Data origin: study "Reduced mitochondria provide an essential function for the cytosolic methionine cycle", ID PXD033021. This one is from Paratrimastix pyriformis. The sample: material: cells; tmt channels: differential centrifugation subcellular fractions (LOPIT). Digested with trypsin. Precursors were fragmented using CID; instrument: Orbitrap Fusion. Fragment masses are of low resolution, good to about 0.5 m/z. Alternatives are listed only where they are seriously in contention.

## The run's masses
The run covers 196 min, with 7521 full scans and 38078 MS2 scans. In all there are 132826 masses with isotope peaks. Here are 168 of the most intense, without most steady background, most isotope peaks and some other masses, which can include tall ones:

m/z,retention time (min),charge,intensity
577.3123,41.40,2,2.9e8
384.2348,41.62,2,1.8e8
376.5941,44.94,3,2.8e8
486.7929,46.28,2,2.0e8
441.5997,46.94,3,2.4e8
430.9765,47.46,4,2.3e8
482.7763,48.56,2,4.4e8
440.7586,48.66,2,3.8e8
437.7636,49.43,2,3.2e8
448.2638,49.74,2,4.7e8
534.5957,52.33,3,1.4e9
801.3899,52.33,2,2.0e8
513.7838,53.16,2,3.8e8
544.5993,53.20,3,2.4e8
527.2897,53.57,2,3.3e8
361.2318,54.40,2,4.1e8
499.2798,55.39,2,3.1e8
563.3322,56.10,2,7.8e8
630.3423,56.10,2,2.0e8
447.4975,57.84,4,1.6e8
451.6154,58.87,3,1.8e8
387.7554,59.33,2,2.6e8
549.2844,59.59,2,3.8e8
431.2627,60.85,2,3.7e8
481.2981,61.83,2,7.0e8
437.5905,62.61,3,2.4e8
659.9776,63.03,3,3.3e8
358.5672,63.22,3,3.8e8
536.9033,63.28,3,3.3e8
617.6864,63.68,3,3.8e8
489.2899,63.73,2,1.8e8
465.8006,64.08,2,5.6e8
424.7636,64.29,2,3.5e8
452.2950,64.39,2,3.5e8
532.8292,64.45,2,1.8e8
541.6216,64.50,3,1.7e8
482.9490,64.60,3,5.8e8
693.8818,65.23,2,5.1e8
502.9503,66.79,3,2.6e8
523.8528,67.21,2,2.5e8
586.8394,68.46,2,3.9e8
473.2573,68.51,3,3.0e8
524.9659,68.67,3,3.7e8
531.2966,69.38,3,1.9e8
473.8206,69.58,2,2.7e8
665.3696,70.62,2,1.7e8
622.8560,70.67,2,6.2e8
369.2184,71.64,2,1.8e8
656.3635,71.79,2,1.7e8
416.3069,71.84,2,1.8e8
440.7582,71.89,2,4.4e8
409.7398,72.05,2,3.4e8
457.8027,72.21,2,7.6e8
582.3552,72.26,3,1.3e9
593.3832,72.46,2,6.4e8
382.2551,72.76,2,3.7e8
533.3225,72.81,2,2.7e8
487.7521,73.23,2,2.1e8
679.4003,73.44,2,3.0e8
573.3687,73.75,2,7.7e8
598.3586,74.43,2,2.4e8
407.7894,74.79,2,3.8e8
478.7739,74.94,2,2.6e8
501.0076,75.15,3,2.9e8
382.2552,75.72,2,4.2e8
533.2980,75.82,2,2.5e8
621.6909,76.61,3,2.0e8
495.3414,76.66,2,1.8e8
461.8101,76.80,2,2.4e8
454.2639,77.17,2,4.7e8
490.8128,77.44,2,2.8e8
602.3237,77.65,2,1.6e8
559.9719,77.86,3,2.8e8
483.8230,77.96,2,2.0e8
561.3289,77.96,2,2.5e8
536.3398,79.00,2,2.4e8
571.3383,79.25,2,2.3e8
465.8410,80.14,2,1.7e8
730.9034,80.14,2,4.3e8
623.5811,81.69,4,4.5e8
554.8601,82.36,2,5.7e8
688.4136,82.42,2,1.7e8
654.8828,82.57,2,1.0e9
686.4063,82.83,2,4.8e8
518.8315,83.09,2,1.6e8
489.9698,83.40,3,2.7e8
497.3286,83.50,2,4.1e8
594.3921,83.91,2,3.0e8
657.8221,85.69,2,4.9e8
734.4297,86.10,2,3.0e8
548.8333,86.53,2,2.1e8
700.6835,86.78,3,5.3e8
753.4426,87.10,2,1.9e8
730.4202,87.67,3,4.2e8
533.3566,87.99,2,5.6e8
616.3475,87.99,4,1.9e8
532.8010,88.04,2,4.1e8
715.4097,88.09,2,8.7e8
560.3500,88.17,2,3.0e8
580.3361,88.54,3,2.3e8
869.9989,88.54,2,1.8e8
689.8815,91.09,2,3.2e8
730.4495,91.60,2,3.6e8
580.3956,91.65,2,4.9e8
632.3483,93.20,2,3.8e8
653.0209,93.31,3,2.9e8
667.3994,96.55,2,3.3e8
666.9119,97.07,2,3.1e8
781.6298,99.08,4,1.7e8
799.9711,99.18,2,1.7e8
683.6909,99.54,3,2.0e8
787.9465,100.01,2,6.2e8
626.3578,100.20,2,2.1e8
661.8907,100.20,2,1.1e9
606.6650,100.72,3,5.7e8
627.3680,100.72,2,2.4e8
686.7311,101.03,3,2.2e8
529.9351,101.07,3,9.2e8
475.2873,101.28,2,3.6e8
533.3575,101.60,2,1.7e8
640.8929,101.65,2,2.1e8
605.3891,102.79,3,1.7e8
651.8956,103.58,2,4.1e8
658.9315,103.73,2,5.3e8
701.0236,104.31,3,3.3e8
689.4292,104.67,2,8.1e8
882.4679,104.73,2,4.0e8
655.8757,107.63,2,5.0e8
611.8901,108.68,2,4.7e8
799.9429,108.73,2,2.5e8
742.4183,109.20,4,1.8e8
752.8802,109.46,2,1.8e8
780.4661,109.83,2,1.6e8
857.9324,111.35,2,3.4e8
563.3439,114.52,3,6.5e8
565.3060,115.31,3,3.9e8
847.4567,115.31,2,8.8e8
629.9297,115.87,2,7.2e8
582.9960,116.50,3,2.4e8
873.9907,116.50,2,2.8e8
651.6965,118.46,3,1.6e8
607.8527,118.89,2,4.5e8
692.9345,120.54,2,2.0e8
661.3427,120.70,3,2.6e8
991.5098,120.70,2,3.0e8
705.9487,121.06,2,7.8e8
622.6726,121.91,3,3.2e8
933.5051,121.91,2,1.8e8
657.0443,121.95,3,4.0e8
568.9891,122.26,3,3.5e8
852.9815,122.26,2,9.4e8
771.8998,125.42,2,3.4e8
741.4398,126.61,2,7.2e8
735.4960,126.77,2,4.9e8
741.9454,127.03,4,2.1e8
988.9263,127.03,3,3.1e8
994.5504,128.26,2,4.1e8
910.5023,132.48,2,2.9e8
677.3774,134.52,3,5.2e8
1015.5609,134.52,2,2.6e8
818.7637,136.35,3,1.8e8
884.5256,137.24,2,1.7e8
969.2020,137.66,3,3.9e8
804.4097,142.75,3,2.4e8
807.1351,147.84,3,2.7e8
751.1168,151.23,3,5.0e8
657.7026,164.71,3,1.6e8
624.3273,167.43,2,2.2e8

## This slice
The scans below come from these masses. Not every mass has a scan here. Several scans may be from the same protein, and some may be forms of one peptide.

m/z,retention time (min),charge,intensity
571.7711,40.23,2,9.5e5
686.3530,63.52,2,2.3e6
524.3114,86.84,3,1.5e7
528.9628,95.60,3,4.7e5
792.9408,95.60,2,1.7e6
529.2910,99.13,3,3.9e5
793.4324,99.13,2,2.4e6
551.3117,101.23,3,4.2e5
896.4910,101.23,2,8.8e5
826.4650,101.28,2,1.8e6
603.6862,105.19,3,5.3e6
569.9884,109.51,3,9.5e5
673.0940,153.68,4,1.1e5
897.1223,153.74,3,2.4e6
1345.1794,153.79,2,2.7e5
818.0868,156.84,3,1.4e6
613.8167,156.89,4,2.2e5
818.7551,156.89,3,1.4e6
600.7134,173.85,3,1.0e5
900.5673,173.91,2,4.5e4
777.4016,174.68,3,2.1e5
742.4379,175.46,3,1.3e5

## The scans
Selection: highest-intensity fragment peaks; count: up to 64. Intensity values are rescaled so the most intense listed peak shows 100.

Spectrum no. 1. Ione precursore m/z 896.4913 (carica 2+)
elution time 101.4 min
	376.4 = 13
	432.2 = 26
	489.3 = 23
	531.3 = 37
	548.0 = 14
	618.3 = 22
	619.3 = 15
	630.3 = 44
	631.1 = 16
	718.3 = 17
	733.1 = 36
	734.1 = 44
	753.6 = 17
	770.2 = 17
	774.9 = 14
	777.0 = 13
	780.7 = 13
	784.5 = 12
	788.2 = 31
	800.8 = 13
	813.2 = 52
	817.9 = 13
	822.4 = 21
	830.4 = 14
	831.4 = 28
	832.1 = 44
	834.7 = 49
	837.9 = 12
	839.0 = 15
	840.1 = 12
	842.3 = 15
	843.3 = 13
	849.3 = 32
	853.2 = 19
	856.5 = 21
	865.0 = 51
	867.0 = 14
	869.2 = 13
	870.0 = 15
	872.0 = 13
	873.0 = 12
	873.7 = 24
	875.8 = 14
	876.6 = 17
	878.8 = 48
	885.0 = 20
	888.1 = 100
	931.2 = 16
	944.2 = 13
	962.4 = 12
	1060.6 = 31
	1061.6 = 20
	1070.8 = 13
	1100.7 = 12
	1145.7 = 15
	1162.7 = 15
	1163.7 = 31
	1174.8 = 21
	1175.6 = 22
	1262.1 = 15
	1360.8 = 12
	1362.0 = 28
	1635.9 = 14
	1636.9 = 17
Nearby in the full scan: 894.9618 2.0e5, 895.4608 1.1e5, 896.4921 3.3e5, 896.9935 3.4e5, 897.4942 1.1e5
Putative IDs:
1. [TMT6plex]-SDVVSLNDDELK[TMT6plex] (confident)
Protein: Carbohydrate kinase family protein (PAPYR_4994, A0ABQ8UK58)
Ion assignments: 432.2 b2, 489.3 y2, 531.3 b3, 618.3 y3, 630.3 b4, 631.1 b4 13C, 830.4 b6 or y5-H2O, 831.4 y5-NH3, 962.4 y6, 1162.7 y8, 1360.8 y10

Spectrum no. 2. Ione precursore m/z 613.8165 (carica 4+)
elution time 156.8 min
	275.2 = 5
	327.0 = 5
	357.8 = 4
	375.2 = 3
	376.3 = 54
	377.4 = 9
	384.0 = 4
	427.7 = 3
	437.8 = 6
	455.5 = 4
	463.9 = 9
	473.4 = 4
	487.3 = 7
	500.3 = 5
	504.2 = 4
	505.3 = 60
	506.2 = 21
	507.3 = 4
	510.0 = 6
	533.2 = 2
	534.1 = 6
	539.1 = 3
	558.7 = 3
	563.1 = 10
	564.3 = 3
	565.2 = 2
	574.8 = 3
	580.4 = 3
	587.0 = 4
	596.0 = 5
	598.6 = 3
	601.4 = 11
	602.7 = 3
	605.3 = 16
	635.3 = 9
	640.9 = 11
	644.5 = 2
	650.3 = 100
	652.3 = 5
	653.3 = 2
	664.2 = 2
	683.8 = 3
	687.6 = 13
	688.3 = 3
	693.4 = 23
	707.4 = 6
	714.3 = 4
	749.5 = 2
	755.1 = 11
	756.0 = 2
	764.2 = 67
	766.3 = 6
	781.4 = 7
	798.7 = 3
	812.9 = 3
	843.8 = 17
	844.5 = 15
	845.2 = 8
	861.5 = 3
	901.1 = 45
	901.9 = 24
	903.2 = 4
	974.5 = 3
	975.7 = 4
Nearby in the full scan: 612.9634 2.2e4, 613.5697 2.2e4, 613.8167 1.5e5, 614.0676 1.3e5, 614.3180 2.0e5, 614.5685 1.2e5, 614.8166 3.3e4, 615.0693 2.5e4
Putative IDs:
1. [TMT6plex]-LEELC[Carbamidomethyl]AMLHSIC[Carbamidomethyl]NFEK[TMT6plex] (confident)
Protein: valine--tRNA ligase (PAPYR_5117, A0ABQ8UM49)
Ion assignments: 376.3 y1, 377.4 y1 13C, 463.9 y5^2, 487.3 y2-H2O, 505.3 y2, 506.2 y2 13C, 601.4 b3, 635.3 y3-NH3, 652.3 y3, 653.3 y3 13C, 707.4 b10^2, 714.3 b4, 764.2 b11^2, 766.3 y4, 843.8 b12^2, 901.1 b13^2, 974.5 b14^2

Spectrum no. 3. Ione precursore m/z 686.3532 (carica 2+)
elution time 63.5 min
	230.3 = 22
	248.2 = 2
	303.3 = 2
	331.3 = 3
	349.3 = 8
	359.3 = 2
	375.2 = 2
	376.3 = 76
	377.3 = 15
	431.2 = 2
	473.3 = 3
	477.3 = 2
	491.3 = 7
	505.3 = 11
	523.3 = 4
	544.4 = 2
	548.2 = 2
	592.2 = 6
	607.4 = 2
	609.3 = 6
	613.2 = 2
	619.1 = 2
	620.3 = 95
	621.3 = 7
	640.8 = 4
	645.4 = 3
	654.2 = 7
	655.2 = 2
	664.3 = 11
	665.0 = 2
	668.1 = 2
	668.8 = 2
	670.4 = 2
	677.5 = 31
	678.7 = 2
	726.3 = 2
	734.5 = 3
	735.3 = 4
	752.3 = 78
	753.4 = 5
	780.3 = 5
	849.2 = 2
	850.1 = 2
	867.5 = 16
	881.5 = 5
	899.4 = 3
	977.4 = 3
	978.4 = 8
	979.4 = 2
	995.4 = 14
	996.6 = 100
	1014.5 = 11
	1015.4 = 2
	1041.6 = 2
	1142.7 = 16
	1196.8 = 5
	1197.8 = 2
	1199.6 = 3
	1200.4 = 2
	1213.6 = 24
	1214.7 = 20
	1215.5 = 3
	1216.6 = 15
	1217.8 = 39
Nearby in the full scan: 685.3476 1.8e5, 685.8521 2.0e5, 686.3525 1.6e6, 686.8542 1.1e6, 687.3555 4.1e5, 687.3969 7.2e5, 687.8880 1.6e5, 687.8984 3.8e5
Putative IDs:
1. [TMT6plex]-FQDC[Carbamidomethyl]TDK[TMT6plex] (confident)
Protein: Autophagy-related protein 27 (PAPYR_4120, A0ABQ8UKJ7)
Ion assignments: 349.3 a1, 376.3 y1, 377.3 b1, 473.3 y2-H2O, 477.3 a2, 491.3 y2, 505.3 b2, 620.3 b3, 621.3 b3 13C, 677.5 precursor-H2O^2, 734.5 y4-H2O, 735.3 y4-NH3, 752.3 y4, 753.4 y4 13C, 780.3 b4, 867.5 y5, 881.5 b5, 995.4 y6, 996.6 b6

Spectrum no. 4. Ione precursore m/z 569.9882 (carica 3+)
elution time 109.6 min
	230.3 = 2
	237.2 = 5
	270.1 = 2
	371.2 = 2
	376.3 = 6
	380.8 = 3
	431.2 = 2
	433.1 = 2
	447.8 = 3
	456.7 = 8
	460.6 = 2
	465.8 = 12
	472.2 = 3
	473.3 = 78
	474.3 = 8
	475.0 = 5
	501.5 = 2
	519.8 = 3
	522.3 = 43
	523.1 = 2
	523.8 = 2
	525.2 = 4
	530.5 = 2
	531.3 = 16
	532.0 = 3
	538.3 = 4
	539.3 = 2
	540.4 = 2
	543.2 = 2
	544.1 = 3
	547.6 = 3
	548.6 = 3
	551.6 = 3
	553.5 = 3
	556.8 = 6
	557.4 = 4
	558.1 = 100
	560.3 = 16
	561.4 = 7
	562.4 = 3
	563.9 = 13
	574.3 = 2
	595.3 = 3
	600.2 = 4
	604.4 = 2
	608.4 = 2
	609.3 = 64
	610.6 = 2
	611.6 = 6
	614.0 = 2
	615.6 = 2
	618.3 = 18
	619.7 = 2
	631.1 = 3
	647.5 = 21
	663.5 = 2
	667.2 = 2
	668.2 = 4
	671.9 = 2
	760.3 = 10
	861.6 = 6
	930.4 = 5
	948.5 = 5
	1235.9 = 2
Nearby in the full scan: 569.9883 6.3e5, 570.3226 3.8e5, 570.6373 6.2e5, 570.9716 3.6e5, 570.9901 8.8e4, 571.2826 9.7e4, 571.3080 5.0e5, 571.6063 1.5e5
Putative IDs:
1. [TMT6plex]-C[Carbamidomethyl]LAWTSLSSPK[TMT6plex] (confident)
Protein: Carbohydrate kinase family protein (PAPYR_4994, A0ABQ8UK58)
Ion assignments: 237.2 y2^2, 376.3 y1, 465.8 b6-H2O^2 or y7-H2O^2, 473.3 y2, 474.3 y2 13C, 522.3 b7-H2O^2, 531.3 b7^2, 560.3 y3, 561.4 y3 13C, 563.9 precursor-H2O^3, 574.3 b3, 609.3 b9-H2O^2, 618.3 b9^2, 647.5 y4, 760.3 b4 or y5, 861.6 b5

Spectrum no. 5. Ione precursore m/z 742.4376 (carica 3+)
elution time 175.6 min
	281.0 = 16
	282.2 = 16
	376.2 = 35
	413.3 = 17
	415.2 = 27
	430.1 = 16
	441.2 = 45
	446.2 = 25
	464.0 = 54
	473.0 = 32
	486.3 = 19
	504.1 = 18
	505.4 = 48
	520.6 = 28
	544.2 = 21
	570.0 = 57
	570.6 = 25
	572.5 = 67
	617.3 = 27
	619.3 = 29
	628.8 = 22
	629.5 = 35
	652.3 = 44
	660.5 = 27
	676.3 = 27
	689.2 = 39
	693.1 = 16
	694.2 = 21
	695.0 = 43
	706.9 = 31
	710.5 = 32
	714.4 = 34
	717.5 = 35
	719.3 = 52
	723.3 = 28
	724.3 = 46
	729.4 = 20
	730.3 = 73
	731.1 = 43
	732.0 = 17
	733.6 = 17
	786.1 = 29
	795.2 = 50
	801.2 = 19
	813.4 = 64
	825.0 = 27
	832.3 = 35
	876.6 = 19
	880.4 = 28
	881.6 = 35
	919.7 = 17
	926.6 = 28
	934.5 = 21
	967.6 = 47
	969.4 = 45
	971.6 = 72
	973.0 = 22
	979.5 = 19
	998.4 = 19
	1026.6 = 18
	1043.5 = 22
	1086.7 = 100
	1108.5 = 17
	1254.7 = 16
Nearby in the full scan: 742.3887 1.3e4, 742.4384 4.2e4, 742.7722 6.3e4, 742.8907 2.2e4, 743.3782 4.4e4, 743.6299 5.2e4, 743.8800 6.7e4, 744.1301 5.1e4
Putative IDs:
1. [TMT6plex]-LEEIVLNVDPITTLSALR (probable)
Protein: F-box domain-containing protein (PAPYR_5923, A0ABQ8UNR9)
Ion assignments: 446.2 y4, 486.3 y9^2, 544.2 y10^2, 660.5 y6, 676.3 b10^2, 706.9 y13^2, 714.4 b4, 813.4 b5 or y15^2, 825.0 b13-H2O^2, 881.6 b14-H2O^2, 926.6 b6, 934.5 b15^2, 969.4 b16^2, 971.6 y9, 1086.7 y10, 1254.7 b9

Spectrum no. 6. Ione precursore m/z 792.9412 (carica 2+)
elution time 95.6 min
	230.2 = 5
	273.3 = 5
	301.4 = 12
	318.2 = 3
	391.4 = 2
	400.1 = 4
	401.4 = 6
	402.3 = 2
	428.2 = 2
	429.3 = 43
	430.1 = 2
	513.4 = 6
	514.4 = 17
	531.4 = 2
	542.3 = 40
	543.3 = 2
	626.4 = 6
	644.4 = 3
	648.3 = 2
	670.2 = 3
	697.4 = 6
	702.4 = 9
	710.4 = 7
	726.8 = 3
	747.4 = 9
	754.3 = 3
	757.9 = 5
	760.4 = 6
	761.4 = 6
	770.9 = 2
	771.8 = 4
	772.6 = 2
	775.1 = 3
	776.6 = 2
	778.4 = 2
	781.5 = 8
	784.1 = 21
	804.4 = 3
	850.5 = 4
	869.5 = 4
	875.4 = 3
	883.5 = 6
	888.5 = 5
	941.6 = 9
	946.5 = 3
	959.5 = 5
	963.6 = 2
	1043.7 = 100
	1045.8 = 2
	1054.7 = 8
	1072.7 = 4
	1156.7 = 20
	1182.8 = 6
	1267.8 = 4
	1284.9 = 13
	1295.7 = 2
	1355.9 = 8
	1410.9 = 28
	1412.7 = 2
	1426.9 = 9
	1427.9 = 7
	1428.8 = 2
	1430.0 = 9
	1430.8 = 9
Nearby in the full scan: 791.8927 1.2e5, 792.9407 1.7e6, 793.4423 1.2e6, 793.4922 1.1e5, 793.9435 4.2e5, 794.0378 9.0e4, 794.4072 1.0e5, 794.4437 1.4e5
Putative IDs:
1. [TMT6plex]-AQLPAAC[Carbamidomethyl]IQIDR (confident)
Protein: Autophagy-related protein 27 (PAPYR_4120, A0ABQ8UKJ7)
Ion assignments: 301.4 b1, 401.4 a2, 429.3 b2, 430.1 b2 13C, 514.4 a3 or y4-NH3, 531.4 y4, 542.3 b3, 543.3 b3 13C, 626.4 y5-H2O, 644.4 y5, 710.4 b5, 781.5 b6, 784.1 precursor-H2O^2, 804.4 y6, 875.4 y7, 941.6 b7, 946.5 y8, 1043.7 y9, 1054.7 b8, 1156.7 y10, 1182.8 b9, 1284.9 y11, 1295.7 b10, 1410.9 b11

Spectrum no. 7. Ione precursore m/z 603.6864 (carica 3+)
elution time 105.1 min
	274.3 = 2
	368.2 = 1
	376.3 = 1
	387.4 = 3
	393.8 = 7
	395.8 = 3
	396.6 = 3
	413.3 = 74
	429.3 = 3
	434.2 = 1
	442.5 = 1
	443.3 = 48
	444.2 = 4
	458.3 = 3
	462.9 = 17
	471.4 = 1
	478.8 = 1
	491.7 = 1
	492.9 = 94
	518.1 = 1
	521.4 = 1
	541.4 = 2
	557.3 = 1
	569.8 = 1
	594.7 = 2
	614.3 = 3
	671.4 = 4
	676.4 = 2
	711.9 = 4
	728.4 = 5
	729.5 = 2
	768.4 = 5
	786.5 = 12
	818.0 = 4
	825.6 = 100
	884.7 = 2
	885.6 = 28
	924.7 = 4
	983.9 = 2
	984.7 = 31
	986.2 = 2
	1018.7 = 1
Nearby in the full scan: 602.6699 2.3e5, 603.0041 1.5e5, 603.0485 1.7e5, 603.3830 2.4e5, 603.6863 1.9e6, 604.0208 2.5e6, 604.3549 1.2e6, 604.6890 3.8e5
Putative IDs: unknown

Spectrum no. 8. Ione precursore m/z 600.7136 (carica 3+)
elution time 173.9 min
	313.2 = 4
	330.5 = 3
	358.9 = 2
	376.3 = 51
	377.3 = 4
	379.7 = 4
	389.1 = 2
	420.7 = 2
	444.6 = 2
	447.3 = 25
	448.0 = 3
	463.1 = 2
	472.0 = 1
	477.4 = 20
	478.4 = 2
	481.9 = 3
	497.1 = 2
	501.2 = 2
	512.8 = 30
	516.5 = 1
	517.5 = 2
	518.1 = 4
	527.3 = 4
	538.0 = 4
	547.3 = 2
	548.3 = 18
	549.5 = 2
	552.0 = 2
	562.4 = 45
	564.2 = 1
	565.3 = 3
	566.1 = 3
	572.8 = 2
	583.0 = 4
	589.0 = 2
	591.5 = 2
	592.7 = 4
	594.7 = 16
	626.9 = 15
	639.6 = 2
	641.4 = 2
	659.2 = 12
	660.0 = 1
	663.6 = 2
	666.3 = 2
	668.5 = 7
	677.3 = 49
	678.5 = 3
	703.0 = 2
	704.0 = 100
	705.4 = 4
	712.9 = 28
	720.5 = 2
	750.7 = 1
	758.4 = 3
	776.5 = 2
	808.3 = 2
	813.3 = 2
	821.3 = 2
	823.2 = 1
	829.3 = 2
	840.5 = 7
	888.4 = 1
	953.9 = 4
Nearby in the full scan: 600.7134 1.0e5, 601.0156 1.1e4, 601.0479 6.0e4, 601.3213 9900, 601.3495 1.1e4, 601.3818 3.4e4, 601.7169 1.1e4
Putative IDs:
1. [TMT6plex]-ALEALLLAVETAK[TMT6plex] (confident)
Protein: Carbohydrate kinase family protein (PAPYR_4994, A0ABQ8UK58)
Ion assignments: 376.3 y1, 377.3 y1 13C, 447.3 y2, 477.4 b7^2, 512.8 b8^2, 548.3 y3, 562.4 b9^2, 594.7 precursor-H2O^3, 626.9 b10^2, 659.2 y4-H2O, 677.3 y4, 678.5 y4 13C, 704.0 b12-H2O^2, 712.9 b12^2, 758.4 y5-H2O, 776.5 y5, 840.5 b6

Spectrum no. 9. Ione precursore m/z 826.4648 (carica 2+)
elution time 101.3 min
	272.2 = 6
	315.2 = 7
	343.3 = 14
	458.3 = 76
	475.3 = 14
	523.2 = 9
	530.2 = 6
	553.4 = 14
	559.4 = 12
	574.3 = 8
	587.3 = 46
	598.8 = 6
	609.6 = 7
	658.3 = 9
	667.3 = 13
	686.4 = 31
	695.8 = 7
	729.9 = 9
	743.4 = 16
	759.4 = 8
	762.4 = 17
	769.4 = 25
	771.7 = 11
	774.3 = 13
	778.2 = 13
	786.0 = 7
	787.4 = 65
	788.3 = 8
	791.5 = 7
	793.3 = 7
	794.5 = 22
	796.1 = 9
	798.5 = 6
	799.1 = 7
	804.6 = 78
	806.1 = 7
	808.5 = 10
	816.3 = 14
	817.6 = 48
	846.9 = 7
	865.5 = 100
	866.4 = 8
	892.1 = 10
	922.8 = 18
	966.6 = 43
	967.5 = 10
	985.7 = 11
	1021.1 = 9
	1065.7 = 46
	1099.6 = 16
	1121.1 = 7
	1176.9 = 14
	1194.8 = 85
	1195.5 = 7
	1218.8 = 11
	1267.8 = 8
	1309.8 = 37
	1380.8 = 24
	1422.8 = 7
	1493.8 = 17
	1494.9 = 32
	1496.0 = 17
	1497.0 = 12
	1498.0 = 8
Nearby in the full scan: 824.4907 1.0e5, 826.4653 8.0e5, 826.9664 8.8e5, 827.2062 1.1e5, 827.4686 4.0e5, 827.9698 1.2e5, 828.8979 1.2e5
Putative IDs:
1. [TMT6plex]-LDEVTPTGGPALPR (confident)
Protein: Centrosomal protein (PAPYR_12461, A0ABQ8U1U3)
Ion assignments: 272.2 y2, 315.2 a1, 343.3 b1, 458.3 b2, 553.4 y5, 559.4 a3, 587.3 b3, 658.3 a4, 667.3 y7, 686.4 b4, 759.4 a5, 769.4 b5-H2O, 787.4 b5, 788.3 b5 13C, 817.6 precursor-H2O^2, 865.5 y9, 866.4 y9 13C, 966.6 y10, 985.7 b7, 1065.7 y11, 1099.6 b9, 1194.8 y12, 1267.8 b11, 1309.8 y13, 1380.8 b12

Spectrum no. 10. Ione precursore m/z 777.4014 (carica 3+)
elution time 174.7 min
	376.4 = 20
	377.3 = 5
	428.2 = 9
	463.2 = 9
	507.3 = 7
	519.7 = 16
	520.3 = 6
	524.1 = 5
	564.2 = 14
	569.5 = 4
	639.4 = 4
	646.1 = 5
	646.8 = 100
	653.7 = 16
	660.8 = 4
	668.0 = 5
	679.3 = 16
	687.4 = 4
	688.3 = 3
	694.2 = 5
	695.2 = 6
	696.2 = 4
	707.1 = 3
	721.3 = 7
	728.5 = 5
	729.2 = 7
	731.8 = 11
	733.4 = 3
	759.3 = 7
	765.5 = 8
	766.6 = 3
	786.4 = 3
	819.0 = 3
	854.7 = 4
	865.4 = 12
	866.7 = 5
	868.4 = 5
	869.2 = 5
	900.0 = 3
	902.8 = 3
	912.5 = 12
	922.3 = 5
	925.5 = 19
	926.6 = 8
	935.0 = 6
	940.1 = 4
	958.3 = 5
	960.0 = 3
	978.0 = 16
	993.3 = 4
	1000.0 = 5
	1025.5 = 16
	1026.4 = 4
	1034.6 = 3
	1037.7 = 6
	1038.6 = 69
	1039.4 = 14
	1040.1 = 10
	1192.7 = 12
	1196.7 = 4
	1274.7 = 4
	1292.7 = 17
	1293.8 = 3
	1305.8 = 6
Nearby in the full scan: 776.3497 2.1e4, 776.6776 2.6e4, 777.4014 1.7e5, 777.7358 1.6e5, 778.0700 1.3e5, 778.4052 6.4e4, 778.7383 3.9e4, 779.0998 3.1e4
Putative IDs:
1. [TMT6plex]-SAFWFGLPGLC[Carbamidomethyl]WDGMK[TMT6plex] (confident)
Protein: Autophagy-related protein 27 (PAPYR_4120, A0ABQ8UKJ7)
Ion assignments: 376.4 y1, 377.3 y1 13C, 463.2 b6^2, 564.2 y3, 646.8 y9^2, 653.7 b10^2, 679.3 y4, 721.3 b4, 731.8 y11^2, 733.4 b11^2, 865.4 y5, 868.4 b5, 912.5 b14^2, 925.5 b6, 926.6 b6 13C, 978.0 b15^2, 1025.5 y6, 1026.4 y6 13C, 1038.6 b7, 1039.4 b7 13C, 1192.7 b9, 1292.7 y9, 1293.8 y9 13C, 1305.8 b10

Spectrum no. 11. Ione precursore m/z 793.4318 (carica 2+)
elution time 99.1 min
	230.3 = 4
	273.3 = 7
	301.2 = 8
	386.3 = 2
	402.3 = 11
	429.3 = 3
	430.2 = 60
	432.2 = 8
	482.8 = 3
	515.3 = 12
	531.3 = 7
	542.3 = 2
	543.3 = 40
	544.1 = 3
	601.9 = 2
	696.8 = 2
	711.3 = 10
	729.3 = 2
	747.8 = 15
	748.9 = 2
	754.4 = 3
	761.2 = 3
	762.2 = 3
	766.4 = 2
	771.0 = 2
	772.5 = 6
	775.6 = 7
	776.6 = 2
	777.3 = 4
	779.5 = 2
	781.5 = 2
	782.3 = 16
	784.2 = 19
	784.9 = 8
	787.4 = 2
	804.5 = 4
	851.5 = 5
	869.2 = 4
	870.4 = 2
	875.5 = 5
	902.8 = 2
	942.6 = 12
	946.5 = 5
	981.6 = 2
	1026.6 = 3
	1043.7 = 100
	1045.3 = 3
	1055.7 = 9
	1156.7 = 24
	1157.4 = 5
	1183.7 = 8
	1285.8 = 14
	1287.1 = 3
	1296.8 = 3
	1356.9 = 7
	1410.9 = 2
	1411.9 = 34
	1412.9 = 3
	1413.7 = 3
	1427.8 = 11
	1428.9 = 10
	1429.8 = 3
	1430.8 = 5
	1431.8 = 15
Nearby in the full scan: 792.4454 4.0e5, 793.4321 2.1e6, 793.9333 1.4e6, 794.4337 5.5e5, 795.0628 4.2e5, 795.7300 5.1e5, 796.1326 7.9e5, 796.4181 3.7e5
Against scan 6, the neutral mass is about 0.98 Da heavier. Recurring here: that scan's b1, y4, y6, y7, y8, y9 and y10.
Putative IDs:
1. [TMT6plex]-AQ[Deamidated]LPAAC[Carbamidomethyl]IQIDR (confident)
Protein: Autophagy-related protein 27 (PAPYR_4120, A0ABQ8UKJ7)
Ion assignments: 301.2 b1, 386.3 y3-NH3, 402.3 a2, 430.2 b2, 515.3 a3, 531.3 y4, 543.3 b3, 544.1 b3 13C, 711.3 b5, 782.3 b6, 784.2 precursor-H2O^2, 787.4 y6-NH3, 804.5 y6, 875.5 y7, 942.6 b7, 946.5 y8, 1026.6 y9-NH3, 1043.7 y9, 1055.7 b8, 1156.7 y10, 1183.7 b9, 1285.8 y11, 1296.8 b10, 1411.9 b11, 1412.9 b11 13C

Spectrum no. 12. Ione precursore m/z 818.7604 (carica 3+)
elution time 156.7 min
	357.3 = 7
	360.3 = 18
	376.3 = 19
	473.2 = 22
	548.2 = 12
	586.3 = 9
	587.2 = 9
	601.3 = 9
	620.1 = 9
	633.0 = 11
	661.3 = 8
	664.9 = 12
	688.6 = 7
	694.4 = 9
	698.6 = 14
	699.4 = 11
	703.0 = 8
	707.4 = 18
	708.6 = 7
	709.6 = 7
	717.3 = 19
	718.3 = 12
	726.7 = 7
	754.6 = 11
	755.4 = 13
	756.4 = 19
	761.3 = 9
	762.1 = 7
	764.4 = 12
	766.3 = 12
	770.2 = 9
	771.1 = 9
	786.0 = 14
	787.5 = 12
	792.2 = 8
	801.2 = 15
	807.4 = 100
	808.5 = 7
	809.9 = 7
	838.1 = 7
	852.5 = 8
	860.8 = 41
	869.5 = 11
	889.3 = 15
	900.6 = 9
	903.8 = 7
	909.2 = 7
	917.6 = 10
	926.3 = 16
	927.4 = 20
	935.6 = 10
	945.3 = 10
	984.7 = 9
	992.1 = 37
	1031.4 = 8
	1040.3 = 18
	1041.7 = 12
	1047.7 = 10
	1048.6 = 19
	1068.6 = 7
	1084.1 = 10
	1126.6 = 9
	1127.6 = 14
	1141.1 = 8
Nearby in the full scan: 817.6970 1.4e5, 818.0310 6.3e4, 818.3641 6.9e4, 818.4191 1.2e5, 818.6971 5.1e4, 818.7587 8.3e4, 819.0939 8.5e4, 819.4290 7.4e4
Putative IDs:
1. [TMT6plex]-C[Carbamidomethyl]ILSYSDLNNQTVMIIANR (likely)
Protein: Cobalamin synthesis protein P47K (PAPYR_6463, A0ABQ8UME8), if the peptide is right
Ion assignments: 360.3 y3, 473.2 y4, 586.3 y5, 694.4 y12^2, 717.3 y6, 718.3 y6 13C, 860.8 b13-H2O^2, 869.5 b13^2, 917.6 y8, 1068.6 b7

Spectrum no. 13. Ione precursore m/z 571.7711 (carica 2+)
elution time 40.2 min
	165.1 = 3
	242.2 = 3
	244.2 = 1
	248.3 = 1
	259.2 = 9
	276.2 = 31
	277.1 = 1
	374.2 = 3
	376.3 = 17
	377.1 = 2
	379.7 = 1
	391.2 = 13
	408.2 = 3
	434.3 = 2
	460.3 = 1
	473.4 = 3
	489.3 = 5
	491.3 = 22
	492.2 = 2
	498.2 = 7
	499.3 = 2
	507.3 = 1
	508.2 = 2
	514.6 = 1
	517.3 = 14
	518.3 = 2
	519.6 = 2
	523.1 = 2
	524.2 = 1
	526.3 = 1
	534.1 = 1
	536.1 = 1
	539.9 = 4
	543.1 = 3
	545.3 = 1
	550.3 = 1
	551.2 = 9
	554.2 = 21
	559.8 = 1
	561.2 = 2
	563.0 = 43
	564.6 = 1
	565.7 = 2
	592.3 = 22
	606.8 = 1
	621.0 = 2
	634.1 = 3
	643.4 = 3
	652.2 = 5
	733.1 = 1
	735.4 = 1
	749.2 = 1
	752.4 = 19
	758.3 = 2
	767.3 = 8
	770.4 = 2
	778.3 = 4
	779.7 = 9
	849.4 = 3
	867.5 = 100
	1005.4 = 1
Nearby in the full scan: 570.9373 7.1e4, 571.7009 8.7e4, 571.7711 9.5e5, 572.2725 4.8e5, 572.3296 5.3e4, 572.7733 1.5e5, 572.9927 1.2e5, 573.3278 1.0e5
Compared with scan 3, the neutral mass is about 229.16 Da lighter. Recurring here: that scan's y1, y2, y4 and y5. Shifted by that mass: scan 3's b2 to 276.2, b3 to 391.2, b4 to 551.2, b5 to 652.2, b6 to 767.3.
Putative IDs:
1. FQDC[Carbamidomethyl]TDK[TMT6plex] (confident)
Protein: Autophagy-related protein 27 (PAPYR_4120, A0ABQ8UKJ7)
Ion assignments: 259.2 b2-NH3, 276.2 b2, 374.2 b3-NH3, 376.3 y1, 391.2 b3, 473.4 y2-H2O, 489.3 y6-H2O^2, 491.3 y2, 492.2 y2 13C, 498.2 y6^2, 551.2 b4, 563.0 precursor-H2O^2, 592.3 y3, 634.1 b5-H2O, 652.2 b5, 752.4 y4, 767.3 b6, 849.4 y5-H2O, 867.5 y5

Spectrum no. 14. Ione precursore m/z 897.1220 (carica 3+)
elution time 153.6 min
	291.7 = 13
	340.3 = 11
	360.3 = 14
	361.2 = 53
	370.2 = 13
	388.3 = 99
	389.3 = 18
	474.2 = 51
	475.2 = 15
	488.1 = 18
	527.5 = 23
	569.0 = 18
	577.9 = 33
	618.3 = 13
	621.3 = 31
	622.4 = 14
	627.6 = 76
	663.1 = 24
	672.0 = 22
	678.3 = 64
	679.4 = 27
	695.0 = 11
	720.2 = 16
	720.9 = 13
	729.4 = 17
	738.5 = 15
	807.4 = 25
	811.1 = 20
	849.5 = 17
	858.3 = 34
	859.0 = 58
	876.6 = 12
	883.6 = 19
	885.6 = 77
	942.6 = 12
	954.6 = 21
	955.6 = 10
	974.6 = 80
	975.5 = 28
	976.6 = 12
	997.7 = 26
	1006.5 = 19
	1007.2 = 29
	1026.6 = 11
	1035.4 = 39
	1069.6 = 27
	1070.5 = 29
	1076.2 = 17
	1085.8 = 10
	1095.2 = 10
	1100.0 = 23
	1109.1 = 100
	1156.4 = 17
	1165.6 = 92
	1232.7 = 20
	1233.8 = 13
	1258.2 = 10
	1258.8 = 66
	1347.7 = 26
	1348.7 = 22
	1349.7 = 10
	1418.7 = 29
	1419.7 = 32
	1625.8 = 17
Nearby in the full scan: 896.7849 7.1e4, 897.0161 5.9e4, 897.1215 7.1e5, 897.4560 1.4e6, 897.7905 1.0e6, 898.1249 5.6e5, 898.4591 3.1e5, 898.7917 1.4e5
Putative IDs:
1. [TMT6plex]-GTPPPPPTPTVADYDFEGFLWR (confident)
Protein: valine--tRNA ligase (PAPYR_5117, A0ABQ8UM49)
Ion assignments: 360.3 a2, 361.2 y2, 370.2 b2-H2O, 388.3 b2, 389.3 b2 13C, 474.2 y3, 475.2 y3 13C, 621.3 y4, 622.4 y4 13C, 627.6 b11-H2O^2, 663.1 b12-H2O^2, 672.0 b12^2, 678.3 y5, 729.4 b13^2, 807.4 y6, 811.1 b14^2, 849.5 y14-H2O^2, 858.3 y14^2, 954.6 y7, 955.6 y7 13C, 974.6 b8, 975.5 b8 13C, 997.7 b17-H2O^2 or y17-NH3^2, 1006.5 b17^2 or y17^2, 1035.4 b18^2, 1069.6 y8, 1165.6 b20^2, 1232.7 y9, 1233.8 y9 13C, 1258.2 b21^2, 1347.7 y10, 1348.7 y10 13C, 1418.7 y11, 1419.7 y11 13C

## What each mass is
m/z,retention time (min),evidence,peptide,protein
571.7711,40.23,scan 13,FQDC[Carbamidomethyl]TDK[TMT6plex],Autophagy-related protein 27 (A0ABQ8UKJ7)
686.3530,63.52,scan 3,[TMT6plex]-FQDC[Carbamidomethyl]TDK[TMT6plex],Autophagy-related protein 27 (A0ABQ8UKJ7)
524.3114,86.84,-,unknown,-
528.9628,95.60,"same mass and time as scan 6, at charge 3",[TMT6plex]-AQLPAAC[Carbamidomethyl]IQIDR,Autophagy-related protein 27 (A0ABQ8UKJ7)
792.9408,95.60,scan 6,[TMT6plex]-AQLPAAC[Carbamidomethyl]IQIDR,Autophagy-related protein 27 (A0ABQ8UKJ7)
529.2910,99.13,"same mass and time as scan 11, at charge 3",[TMT6plex]-AQ[Deamidated]LPAAC[Carbamidomethyl]IQIDR,Autophagy-related protein 27 (A0ABQ8UKJ7)
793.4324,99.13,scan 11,[TMT6plex]-AQ[Deamidated]LPAAC[Carbamidomethyl]IQIDR,Autophagy-related protein 27 (A0ABQ8UKJ7)
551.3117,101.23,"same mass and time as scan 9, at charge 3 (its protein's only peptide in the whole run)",[TMT6plex]-LDEVTPTGGPALPR,Centrosomal protein (A0ABQ8U1U3) (rests on one peptide)
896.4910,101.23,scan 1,[TMT6plex]-SDVVSLNDDELK[TMT6plex],Carbohydrate kinase family protein (A0ABQ8UK58)
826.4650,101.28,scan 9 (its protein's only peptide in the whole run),[TMT6plex]-LDEVTPTGGPALPR,Centrosomal protein (A0ABQ8U1U3) (rests on one peptide)
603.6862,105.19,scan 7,unknown,-
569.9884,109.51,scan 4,[TMT6plex]-C[Carbamidomethyl]LAWTSLSSPK[TMT6plex],Carbohydrate kinase family protein (A0ABQ8UK58)
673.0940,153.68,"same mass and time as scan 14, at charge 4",[TMT6plex]-GTPPPPPTPTVADYDFEGFLWR,valine--tRNA ligase (A0ABQ8UM49)
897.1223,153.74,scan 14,[TMT6plex]-GTPPPPPTPTVADYDFEGFLWR,valine--tRNA ligase (A0ABQ8UM49)
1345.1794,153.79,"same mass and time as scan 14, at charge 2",[TMT6plex]-GTPPPPPTPTVADYDFEGFLWR,valine--tRNA ligase (A0ABQ8UM49)
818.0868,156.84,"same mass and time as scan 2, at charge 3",[TMT6plex]-LEELC[Carbamidomethyl]AMLHSIC[Carbamidomethyl]NFEK[TMT6plex],valine--tRNA ligase (A0ABQ8UM49)
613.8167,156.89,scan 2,[TMT6plex]-LEELC[Carbamidomethyl]AMLHSIC[Carbamidomethyl]NFEK[TMT6plex],valine--tRNA ligase (A0ABQ8UM49)
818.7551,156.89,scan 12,[TMT6plex]-C[Carbamidomethyl]ILSYSDLNNQTVMIIANR (uncertain),"Cobalamin synthesis protein P47K (A0ABQ8UME8), if the peptide is right"
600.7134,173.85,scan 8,[TMT6plex]-ALEALLLAVETAK[TMT6plex],Carbohydrate kinase family protein (A0ABQ8UK58)
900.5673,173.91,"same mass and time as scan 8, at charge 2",[TMT6plex]-ALEALLLAVETAK[TMT6plex],Carbohydrate kinase family protein (A0ABQ8UK58)
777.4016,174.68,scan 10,[TMT6plex]-SAFWFGLPGLC[Carbamidomethyl]WDGMK[TMT6plex],Autophagy-related protein 27 (A0ABQ8UKJ7)
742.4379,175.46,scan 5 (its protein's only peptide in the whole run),[TMT6plex]-LEEIVLNVDPITTLSALR,F-box domain-containing protein (A0ABQ8UNR9) (rests on one peptide)

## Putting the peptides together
- Scans 1, 4 and 8: 3 peptides of Carbohydrate kinase family protein (PAPYR_4994, A0ABQ8UK58). These scans cover residues 154-177 and 206-217 of its 351 residues.
- Scans 2 and 14: 2 peptides of valine--tRNA ligase (PAPYR_5117, A0ABQ8UM49). These scans cover residues 1003-1018 and 1063-1084 of its 1315 residues.
- Scans 3, 6, 10, 11 and 13: 3 peptides of Autophagy-related protein 27 (PAPYR_4120, A0ABQ8UKJ7). These scans cover residues 72-90 and 216-231 of its 250 residues.